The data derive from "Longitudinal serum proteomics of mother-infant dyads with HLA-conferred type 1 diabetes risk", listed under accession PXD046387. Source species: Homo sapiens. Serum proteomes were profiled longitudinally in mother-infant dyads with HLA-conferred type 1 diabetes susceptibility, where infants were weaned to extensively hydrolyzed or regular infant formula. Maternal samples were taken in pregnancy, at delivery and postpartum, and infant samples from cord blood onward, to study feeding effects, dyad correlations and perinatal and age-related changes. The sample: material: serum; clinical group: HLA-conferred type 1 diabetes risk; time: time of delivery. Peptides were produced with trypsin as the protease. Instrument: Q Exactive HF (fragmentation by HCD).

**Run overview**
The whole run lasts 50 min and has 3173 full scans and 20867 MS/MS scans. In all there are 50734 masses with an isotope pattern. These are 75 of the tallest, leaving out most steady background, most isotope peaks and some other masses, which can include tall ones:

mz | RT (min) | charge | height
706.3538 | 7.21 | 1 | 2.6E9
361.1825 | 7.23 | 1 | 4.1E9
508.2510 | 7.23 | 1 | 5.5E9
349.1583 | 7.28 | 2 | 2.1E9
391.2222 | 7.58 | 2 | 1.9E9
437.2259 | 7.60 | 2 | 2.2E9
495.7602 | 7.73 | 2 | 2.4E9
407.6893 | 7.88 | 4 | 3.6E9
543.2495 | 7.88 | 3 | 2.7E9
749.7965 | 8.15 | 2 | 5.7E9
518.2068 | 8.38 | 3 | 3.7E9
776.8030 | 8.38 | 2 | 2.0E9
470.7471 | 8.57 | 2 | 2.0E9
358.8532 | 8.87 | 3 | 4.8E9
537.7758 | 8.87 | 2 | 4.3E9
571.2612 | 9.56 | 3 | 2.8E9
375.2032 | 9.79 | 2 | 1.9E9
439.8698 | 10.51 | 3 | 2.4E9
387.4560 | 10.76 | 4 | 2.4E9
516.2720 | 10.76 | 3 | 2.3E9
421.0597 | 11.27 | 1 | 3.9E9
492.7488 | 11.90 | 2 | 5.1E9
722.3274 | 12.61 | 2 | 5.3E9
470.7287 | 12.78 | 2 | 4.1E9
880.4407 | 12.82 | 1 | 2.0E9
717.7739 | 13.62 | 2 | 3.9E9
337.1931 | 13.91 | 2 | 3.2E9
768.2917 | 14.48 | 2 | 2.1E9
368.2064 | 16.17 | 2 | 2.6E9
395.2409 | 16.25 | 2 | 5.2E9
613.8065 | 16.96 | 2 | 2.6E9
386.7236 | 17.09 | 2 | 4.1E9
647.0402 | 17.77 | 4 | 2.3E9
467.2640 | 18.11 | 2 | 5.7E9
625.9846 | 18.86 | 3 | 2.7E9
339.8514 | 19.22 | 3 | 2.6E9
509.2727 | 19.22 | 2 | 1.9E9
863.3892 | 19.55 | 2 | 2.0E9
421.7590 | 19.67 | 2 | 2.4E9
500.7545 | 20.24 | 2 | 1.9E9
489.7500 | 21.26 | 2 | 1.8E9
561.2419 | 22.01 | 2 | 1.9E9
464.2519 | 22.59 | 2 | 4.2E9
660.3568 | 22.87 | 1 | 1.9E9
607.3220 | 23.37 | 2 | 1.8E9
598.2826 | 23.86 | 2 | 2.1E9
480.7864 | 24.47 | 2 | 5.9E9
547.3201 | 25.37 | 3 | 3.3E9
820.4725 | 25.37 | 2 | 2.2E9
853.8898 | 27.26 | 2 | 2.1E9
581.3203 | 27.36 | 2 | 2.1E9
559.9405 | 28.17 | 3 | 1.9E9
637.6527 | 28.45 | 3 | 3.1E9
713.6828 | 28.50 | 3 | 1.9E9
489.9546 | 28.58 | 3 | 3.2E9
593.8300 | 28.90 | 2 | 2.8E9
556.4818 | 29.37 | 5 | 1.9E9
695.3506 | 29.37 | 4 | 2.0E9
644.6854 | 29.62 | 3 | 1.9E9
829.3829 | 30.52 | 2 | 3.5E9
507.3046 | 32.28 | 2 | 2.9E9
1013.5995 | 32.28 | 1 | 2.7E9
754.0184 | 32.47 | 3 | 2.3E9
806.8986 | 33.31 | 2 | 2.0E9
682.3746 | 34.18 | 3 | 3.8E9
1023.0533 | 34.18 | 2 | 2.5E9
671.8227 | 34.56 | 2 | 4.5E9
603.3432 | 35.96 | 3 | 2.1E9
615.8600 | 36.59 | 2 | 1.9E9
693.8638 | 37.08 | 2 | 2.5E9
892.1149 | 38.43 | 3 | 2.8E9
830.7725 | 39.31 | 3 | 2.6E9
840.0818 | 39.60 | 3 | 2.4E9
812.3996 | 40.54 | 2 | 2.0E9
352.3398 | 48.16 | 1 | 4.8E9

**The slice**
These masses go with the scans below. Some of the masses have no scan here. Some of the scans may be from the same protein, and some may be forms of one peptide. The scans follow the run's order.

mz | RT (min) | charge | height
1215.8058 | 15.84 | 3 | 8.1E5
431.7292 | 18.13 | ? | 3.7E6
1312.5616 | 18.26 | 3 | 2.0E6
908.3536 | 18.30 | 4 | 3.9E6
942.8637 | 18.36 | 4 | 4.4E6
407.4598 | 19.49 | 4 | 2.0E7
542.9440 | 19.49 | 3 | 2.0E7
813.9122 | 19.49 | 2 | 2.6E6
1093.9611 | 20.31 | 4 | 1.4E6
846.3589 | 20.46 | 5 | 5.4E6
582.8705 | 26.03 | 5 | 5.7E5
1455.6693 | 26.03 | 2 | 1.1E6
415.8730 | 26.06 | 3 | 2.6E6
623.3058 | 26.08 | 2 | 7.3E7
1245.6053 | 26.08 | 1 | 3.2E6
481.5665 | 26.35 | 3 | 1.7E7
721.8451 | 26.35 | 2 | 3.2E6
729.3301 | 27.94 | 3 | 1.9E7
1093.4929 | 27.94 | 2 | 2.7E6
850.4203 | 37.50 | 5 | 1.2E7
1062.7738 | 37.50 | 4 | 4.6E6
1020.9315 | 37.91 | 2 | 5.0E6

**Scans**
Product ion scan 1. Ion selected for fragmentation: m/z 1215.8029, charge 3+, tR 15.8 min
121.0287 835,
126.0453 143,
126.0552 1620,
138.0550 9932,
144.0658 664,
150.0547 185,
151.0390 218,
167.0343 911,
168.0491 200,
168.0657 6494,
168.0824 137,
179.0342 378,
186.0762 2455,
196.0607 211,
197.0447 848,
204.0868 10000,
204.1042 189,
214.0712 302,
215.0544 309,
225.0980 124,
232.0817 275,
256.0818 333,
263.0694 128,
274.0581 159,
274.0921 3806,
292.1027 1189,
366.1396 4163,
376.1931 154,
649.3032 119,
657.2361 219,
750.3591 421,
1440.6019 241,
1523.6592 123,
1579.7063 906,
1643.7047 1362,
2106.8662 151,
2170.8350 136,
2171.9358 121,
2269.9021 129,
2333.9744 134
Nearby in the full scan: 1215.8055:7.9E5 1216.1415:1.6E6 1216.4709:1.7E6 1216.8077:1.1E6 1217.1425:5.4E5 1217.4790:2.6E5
Rank 1: M(ox)DGASN(HexNAc4Hex5NeuAc2)VTC(cam)INSR [90%]
Peak labels:
138.0550	HexNAc fragment oxonium
144.0658	HexNAc fragment oxonium
168.0657	HexNAc-2H2O oxonium
186.0762	HexNAc-H2O oxonium
204.0868	HexNAc oxonium
263.0694	b2
274.0921	NeuAc-H2O oxonium
292.1027	NeuAc oxonium
366.1396	HexHexNAc oxonium
376.1931	y3
649.3032	y5
657.2361	HexHexNAcNeuAc oxonium
750.3591	y6
1440.6019	Y0
1643.7047	Y1

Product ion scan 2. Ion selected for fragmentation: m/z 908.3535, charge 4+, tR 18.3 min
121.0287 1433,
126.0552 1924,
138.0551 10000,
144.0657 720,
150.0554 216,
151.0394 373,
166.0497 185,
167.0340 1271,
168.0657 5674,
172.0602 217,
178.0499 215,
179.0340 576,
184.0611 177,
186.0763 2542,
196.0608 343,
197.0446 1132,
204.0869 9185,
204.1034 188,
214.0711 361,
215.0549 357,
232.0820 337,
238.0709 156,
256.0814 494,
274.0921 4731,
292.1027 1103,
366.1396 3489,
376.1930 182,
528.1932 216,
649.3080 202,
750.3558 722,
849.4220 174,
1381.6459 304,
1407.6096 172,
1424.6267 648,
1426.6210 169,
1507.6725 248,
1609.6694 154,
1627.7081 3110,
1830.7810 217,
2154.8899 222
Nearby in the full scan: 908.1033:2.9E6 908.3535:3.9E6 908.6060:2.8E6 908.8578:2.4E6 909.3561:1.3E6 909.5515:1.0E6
Rank 1: MDGASN(HexNAc4Hex5NeuAc2)VTC(cam)INSR selected as M+1 [90%]
Peak labels:
138.0551	HexNAc fragment oxonium
144.0657	HexNAc fragment oxonium
168.0657	HexNAc-2H2O oxonium
186.0763	HexNAc-H2O oxonium
204.0869	HexNAc oxonium
274.0921	NeuAc-H2O oxonium
292.1027	NeuAc oxonium
366.1396	HexHexNAc oxonium
376.1930	y3
528.1932	Hex2HexNAc oxonium
649.3080	y5
750.3558	y6
849.4220	y7
1424.6267	Y0
1627.7081	Y1
1830.7810	Y2
2154.8899	Y4

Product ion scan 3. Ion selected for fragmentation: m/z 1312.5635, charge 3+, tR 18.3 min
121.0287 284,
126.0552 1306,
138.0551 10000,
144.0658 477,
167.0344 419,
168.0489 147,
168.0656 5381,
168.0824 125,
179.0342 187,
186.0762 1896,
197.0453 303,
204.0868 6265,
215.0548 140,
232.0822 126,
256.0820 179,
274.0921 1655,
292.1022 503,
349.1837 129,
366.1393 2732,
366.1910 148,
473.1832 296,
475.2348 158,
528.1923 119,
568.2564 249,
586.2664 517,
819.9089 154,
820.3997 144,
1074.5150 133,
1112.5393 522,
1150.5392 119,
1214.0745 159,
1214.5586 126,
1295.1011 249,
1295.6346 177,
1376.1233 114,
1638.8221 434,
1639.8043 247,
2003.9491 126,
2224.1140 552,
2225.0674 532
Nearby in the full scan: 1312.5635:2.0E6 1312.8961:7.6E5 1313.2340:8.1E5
Rank 1: unidentified

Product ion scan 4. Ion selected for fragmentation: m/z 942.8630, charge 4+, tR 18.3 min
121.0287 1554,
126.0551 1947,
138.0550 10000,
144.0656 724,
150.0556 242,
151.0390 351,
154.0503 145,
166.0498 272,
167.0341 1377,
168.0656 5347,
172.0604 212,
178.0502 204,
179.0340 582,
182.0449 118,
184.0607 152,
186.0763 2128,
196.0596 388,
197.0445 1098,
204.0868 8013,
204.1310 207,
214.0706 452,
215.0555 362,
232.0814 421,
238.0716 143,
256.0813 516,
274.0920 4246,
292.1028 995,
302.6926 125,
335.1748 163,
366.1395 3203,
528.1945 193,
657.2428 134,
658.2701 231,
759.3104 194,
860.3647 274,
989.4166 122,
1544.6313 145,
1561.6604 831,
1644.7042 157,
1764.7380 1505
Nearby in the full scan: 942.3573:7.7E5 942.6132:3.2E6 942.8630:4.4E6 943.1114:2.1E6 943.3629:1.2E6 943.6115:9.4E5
Rank 1: ISEEN(HexNAc4Hex5NeuAc2)ETTC(cam)YMGK selected as M+2 [90%]
Peak labels:
138.0550	HexNAc fragment oxonium
144.0656	HexNAc fragment oxonium
168.0656	HexNAc-2H2O oxonium
186.0763	HexNAc-H2O oxonium
204.0868	HexNAc oxonium
204.1310	y2
274.0920	NeuAc-H2O oxonium
292.1028	NeuAc oxonium
335.1748	y3
366.1395	HexHexNAc oxonium
528.1945	Hex2HexNAc oxonium
657.2428	HexHexNAcNeuAc oxonium
658.2701	y5
759.3104	y6
860.3647	y7
989.4166	y8
1561.6604	Y0
1764.7380	Y1

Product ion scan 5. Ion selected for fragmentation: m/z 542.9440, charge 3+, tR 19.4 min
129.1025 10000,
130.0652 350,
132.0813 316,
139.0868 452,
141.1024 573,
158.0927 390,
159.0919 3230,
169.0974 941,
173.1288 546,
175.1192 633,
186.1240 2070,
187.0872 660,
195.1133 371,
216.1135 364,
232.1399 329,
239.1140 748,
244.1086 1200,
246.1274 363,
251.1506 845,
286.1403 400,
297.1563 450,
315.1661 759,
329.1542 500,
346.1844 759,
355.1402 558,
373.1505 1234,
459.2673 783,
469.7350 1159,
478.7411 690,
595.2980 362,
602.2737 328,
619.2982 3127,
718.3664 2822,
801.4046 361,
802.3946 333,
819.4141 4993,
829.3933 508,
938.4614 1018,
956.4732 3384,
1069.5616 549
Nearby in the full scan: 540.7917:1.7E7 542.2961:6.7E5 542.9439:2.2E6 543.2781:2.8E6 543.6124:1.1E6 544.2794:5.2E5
Rank 1: GKEGWIHTVC(cam)INGR [99%]
Peak labels:
158.0927	y1-NH3
159.0919	W immonium
169.0974	b2-NH3
175.1192	y1
186.1240	b2
216.1135	internal GW-CO
232.1399	y2
239.1140	internal HT
244.1086	internal GW
251.1506	internal IH
297.1563	b3-H2O
315.1661	b3
329.1542	y3-NH3
346.1844	y3
355.1402	internal EGW-H2O
373.1505	internal EGW
459.2673	y4
469.7350	y8-H2O++
478.7411	y8++
602.2737	y5-NH3
619.2982	y5
718.3664	y6
801.4046	y7-H2O
802.3946	y7-NH3
819.4141	y7
938.4614	y8-H2O
956.4732	y8
1069.5616	y9

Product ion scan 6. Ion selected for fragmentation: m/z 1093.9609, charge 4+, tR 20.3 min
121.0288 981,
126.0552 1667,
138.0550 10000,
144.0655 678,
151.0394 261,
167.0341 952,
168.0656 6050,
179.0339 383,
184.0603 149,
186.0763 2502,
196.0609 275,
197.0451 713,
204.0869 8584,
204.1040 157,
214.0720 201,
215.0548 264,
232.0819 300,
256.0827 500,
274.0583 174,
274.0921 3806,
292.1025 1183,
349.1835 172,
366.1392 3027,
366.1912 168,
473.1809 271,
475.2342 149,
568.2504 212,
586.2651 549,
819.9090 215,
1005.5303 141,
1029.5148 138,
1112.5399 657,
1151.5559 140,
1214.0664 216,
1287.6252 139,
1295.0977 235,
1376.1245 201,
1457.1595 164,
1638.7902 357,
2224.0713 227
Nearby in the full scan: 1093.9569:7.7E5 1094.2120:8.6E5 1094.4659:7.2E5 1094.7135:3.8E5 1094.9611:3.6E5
Rank 1: unidentified

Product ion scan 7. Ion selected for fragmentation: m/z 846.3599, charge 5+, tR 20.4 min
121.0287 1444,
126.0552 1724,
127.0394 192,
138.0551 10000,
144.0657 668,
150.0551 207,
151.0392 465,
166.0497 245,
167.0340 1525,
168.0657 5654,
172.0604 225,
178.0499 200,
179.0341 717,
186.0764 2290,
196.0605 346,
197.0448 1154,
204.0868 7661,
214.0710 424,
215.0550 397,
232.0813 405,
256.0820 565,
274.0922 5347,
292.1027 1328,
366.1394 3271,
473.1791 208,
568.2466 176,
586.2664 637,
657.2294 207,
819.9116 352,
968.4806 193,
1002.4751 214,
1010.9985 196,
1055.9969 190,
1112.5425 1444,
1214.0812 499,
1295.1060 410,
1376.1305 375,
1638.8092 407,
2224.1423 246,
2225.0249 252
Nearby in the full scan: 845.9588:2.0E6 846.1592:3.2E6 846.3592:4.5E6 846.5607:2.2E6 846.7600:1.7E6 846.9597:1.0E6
Rank 1: no reliable match

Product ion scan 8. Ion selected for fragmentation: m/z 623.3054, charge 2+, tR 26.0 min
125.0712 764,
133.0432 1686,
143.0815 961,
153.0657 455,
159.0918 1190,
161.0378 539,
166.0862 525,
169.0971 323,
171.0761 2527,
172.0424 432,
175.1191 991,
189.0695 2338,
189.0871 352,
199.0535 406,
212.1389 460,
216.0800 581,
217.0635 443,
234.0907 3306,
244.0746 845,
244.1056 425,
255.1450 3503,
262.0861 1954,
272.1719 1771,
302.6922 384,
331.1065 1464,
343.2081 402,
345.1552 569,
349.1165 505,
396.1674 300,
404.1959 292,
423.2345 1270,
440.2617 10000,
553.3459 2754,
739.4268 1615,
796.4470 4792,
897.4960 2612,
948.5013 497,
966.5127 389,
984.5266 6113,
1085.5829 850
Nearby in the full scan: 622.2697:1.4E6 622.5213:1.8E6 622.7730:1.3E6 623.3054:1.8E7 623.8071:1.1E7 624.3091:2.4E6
Rank 1: C(cam)TSTGWIPAPR [99%]
Peak labels:
133.0432	a1
159.0918	W immonium
169.0971	internal PA
171.0761	internal TS-H2O
175.1191	y1
189.0871	internal TS
234.0907	a2
244.0746	b2-H2O
255.1450	y2-NH3
262.0861	b2
272.1719	y2
331.1065	b3-H2O
343.2081	y3
345.1552	internal TGW
349.1165	b3
423.2345	y4-NH3
440.2617	y4
553.3459	y5
739.4268	y6
796.4470	y7
897.4960	y8
966.5127	y9-H2O
984.5266	y9
1085.5829	y10

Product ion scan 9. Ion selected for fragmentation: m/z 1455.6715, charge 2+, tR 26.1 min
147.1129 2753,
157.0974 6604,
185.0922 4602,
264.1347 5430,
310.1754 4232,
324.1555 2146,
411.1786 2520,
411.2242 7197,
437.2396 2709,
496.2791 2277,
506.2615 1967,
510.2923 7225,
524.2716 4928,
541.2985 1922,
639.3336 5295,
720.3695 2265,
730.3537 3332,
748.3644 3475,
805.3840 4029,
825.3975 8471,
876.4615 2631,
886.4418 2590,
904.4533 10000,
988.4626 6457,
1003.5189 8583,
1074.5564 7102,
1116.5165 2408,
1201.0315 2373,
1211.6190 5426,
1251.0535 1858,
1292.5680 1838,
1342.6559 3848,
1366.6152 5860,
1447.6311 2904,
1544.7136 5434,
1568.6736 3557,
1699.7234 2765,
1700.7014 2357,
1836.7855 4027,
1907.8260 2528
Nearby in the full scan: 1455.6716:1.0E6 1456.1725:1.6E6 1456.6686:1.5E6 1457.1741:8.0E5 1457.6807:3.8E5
Rank 1: SPPEISHGVVAHMSDSYQYGEEVTYK [99%]
Peak labels:
147.1129	y1
157.0974	a2
185.0922	b2
264.1347	b3-H2O
310.1754	y2
324.1555	internal PPE
411.2242	y3
437.2396	internal PPEI
496.2791	a5
506.2615	b5-H2O
510.2923	y4
524.2716	b5
639.3336	y5
720.3695	a7
730.3537	b7-H2O
748.3644	b7
805.3840	b8
825.3975	y7
876.4615	a9
886.4418	b9-H2O
904.4533	b9
988.4626	y8
1003.5189	b10
1074.5564	b11
1116.5165	y9
1201.0315	b22++
1211.6190	b12
1292.5680	b24-NH3++
1342.6559	b13
1366.6152	y11
1544.7136	b15
1568.6736	y13
1699.7234	y14
1836.7855	y15
1907.8260	y16

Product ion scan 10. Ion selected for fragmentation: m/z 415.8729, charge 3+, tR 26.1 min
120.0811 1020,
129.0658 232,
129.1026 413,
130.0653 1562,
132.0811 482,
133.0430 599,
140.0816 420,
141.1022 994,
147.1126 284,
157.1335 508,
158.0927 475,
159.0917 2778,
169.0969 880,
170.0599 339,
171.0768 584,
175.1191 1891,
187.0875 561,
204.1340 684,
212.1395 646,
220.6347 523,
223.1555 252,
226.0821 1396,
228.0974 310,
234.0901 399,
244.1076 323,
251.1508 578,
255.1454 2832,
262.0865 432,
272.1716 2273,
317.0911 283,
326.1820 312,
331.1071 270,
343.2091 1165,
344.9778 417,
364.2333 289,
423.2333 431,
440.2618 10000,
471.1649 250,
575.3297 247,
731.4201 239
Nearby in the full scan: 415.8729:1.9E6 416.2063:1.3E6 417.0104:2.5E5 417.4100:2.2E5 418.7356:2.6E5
The same neutral mass as scan 8, in a different charge state and at about the same time. Recurring here: that scan's b2, y1, y2, y3 and y4.
Rank 1: C(cam)TSTGWIPAPR [99%]
Peak labels:
133.0430	a1
141.1022	internal PA-CO
158.0927	y1-NH3
159.0917	W immonium
169.0969	internal PA
175.1191	y1
220.6347	y4++
234.0901	a2
244.1076	internal GW
255.1454	y2-NH3
262.0865	b2
272.1716	y2
326.1820	y3-NH3
331.1071	b3-H2O
343.2091	y3
423.2333	y4-NH3
440.2618	y4

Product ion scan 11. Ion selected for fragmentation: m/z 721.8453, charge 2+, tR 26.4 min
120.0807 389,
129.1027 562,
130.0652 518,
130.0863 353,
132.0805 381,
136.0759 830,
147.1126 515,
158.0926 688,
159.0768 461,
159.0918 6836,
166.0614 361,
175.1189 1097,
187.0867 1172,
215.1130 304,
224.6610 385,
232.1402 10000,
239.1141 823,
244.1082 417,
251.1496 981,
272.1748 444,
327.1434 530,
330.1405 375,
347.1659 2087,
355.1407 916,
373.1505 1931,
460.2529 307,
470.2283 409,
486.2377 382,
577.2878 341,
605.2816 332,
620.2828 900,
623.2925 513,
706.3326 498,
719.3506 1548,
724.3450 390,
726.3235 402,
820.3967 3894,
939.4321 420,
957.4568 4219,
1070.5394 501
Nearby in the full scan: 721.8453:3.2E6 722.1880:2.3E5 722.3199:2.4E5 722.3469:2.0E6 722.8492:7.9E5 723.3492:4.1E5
Rank 1: EGWIHTVC(cam)IN(deam)GR [99%]
Peak labels:
158.0926	y1-NH3
159.0768	a2
159.0918	W immonium
175.1189	y1
215.1130	y2-NH3
232.1402	y2
239.1141	internal HT
244.1082	internal GW
251.1496	internal IH
330.1405	y3-NH3
347.1659	y3
355.1407	b3-H2O
373.1505	b3
460.2529	y4
470.2283	y8-H2O++
486.2377	b4
605.2816	b5-H2O
620.2828	y5
623.2925	b5
706.3326	b6-H2O
719.3506	y6
724.3450	b6
820.3967	y7
957.4568	y8
1070.5394	y9

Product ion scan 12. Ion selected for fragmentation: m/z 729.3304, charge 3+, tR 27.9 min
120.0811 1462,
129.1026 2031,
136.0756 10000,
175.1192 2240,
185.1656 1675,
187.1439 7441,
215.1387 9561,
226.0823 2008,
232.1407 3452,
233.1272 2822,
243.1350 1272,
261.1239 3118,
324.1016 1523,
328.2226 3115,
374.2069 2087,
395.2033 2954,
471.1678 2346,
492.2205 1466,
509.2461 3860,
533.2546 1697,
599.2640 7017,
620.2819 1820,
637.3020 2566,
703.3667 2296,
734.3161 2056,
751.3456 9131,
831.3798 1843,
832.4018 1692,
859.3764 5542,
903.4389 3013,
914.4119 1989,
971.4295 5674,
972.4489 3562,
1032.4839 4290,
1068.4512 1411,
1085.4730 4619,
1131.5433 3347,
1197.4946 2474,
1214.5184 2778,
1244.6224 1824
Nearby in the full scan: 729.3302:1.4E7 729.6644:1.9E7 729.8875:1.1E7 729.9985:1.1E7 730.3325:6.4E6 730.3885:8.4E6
Rank 1: KC(cam)YFPYLENGYNQNYGR [99%]
Peak labels:
120.0811	F immonium
136.0756	Y immonium
175.1192	y1
232.1407	y2
233.1272	internal PY-CO
243.1350	internal LE
261.1239	internal PY
324.1016	internal C(cam)Y
374.2069	internal PYL
395.2033	y3
471.1678	internal C(cam)YF
492.2205	y4-NH3
509.2461	y4
599.2640	b4
620.2819	y5-NH3
637.3020	y5
734.3161	y6-NH3
751.3456	y6
831.3798	a6
859.3764	b6
914.4119	y7
971.4295	y8
1068.4512	y9-NH3
1085.4730	y9
1197.4946	y10-NH3
1214.5184	y10
Likely co-fragmented peptide: TLLVEAEGIEQEK/2 at m/z 729.89, with b2 215.1387, b3 328.2226, y4 533.2546, y7 832.4018, y8 903.4389, y9 1032.4839

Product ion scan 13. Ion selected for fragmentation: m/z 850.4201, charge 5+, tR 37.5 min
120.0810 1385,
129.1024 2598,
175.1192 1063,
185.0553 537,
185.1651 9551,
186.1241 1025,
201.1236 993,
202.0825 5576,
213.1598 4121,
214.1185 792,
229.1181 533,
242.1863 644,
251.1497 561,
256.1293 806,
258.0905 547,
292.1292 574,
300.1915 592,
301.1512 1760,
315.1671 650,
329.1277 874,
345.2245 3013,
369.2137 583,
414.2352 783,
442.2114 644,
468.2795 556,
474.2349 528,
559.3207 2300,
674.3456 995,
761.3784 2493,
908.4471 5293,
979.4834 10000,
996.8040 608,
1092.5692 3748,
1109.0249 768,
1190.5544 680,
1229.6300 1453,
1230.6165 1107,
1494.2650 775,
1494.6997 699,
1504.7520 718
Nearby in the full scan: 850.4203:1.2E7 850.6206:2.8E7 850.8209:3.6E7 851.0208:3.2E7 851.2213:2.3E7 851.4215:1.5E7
Rank 1: VLSNVESGFSLKPC(cam)ALSEIGC(cam)HMNIFQHLAFSDVDVAR [90%]
Peak labels:
120.0810	F immonium
175.1192	y1
185.1651	a2
186.1241	internal NV-CO
201.1236	internal LS
202.0825	internal SN
213.1598	b2
214.1185	internal NV
229.1181	internal VE
242.1863	internal LK
251.1497	internal HL
258.0905	internal PC(cam)
292.1292	internal SGF
300.1915	b3
301.1512	internal SNV
315.1671	internal LSN
329.1277	internal PC(cam)A
345.2245	y3
414.2352	b4
442.2114	internal PC(cam)AL
559.3207	y5
674.3456	y6
761.3784	y7
908.4471	y8
979.4834	y9
1092.5692	y10
1109.0249	y19++
1229.6300	y11
1504.7520	y13

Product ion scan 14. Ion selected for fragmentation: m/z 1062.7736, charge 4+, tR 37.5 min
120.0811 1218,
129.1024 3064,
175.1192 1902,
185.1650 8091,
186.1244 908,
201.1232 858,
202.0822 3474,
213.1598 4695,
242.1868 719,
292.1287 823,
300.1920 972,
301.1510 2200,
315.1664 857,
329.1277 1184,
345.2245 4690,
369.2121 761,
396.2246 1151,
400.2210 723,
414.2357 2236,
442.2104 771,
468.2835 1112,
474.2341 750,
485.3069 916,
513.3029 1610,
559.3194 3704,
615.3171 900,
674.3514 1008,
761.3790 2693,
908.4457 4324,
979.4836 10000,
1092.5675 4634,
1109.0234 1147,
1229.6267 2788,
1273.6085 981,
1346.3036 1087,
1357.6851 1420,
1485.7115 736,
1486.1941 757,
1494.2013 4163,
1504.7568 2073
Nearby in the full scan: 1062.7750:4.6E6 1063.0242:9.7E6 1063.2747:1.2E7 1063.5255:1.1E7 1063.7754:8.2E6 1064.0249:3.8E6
Same neutral mass as scan 13, at another charge and at about the same time. Shared peaks include that scan's y6, y7, y8, y9, y10, y11, y13 and y19++.
Rank 1: VLSNVESGFSLKPC(cam)ALSEIGC(cam)HMNIFQHLAFSDVDVAR [90%]
Peak labels:
120.0811	F immonium
175.1192	y1
185.1650	a2
201.1232	internal LS
202.0822	internal SN
213.1598	b2
242.1868	internal LK
292.1287	internal SGF
300.1920	b3
301.1510	internal SNV
315.1664	internal LSN
329.1277	internal PC(cam)A
345.2245	y3
396.2246	b4-H2O
414.2357	b4
442.2104	internal PC(cam)AL
485.3069	a5
513.3029	b5
559.3194	y5
615.3171	y11++
674.3514	y6
761.3790	y7
908.4457	y8
979.4836	y9
1092.5675	y10
1109.0234	y19++
1229.6267	y11
1273.6085	y22++
1357.6851	y12
1494.2013	y26++
1504.7568	y13

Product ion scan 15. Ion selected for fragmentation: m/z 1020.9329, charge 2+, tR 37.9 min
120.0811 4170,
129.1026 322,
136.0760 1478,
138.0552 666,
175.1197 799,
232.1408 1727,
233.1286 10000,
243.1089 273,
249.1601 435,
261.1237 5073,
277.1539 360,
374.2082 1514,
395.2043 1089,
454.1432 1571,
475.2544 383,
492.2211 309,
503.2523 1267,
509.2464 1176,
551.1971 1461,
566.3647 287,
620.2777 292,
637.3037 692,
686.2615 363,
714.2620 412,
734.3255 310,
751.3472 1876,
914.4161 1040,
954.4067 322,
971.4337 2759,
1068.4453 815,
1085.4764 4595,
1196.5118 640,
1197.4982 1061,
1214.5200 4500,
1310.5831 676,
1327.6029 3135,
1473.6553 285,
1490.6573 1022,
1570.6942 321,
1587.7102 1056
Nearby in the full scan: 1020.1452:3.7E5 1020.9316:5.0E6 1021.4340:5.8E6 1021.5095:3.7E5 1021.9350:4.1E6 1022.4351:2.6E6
Compared with scan 12, this peptide measures about 145.12 Da lighter. Shared peaks include that scan's y3, y4, y5, y6, y7, y8, y9 and y10. Shifted by that mass: that scan's b4 to 454.1432 (b3 here), b6 to 714.2620 (b5 here).
Rank 1: C(pyrocam)YFPYLENGYNQNYGR [70%]
Peak labels:
120.0811	F immonium
136.0760	Y immonium
175.1197	y1
232.1408	y2
233.1286	internal PY-CO
243.1089	internal NQ
249.1601	internal YL-CO
261.1237	internal PY
277.1539	internal YL
374.2082	internal PYL
395.2043	y3
454.1432	b3
492.2211	y4-NH3
503.2523	internal PYLE
509.2464	y4
551.1971	b4
620.2777	y5-NH3
637.3037	y5
686.2615	a5
714.2620	b5
734.3255	y6-NH3
751.3472	y6
914.4161	y7
954.4067	y8-NH3
971.4337	y8
1068.4453	y9-NH3
1085.4764	y9
1196.5118	y10-H2O
1197.4982	y10-NH3
1214.5200	y10
1310.5831	y11-NH3
1327.6029	y11
1490.6573	y12
1570.6942	y13-NH3
1587.7102	y13

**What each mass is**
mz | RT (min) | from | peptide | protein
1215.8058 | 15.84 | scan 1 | M(ox)DGASN(HexNAc4Hex5NeuAc2)VTC(cam)INSR | CFH
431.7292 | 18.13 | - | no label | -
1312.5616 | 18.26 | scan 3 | no label | -
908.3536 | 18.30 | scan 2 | MDGASN(HexNAc4Hex5NeuAc2)VTC(cam)INSR selected as M+1 | CFH
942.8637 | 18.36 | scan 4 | ISEEN(HexNAc4Hex5NeuAc2)ETTC(cam)YMGK selected as M+2 | CFH
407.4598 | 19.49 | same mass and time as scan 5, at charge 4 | GKEGWIHTVC(cam)INGR | CFH
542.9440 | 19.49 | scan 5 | GKEGWIHTVC(cam)INGR | CFH
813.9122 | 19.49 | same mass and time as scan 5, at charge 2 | GKEGWIHTVC(cam)INGR | CFH
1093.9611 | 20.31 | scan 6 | no label | -
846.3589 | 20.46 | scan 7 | no label | -
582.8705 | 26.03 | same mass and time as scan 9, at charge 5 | SPPEISHGVVAHMSDSYQYGEEVTYK | CFH
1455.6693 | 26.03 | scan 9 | SPPEISHGVVAHMSDSYQYGEEVTYK | CFH
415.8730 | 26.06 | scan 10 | C(cam)TSTGWIPAPR | CFH
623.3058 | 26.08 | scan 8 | C(cam)TSTGWIPAPR | CFH
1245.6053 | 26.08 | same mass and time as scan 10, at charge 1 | C(cam)TSTGWIPAPR | CFH
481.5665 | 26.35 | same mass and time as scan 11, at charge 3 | EGWIHTVC(cam)IN(deam)GR | CFH
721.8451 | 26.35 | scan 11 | EGWIHTVC(cam)IN(deam)GR | CFH
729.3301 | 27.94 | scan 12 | KC(cam)YFPYLENGYNQNYGR | CFH (or a close relative)
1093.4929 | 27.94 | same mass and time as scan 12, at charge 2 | KC(cam)YFPYLENGYNQNYGR | CFH (or a close relative)
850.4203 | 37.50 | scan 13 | VLSNVESGFSLKPC(cam)ALSEIGC(cam)HMNIFQHLAFSDVDVAR | KLKB1
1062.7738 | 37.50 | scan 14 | VLSNVESGFSLKPC(cam)ALSEIGC(cam)HMNIFQHLAFSDVDVAR | KLKB1
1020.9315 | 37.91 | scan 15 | C(pyrocam)YFPYLENGYNQNYGR (uncertain) | CFH (or a close relative), if the peptide is right

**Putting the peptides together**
- Scans 1, 2, 4, 5, 8, 9, 10, 11 and 12: 7 peptides of Complement factor H (CFH, P08603). These scans cover residues 309-319, 388-404, 783-796, 907-919, 933-958 and 1024-1036 of its 1231 residues. 1 of the peptides could also come from a close relative. Scan 15 may belong here too.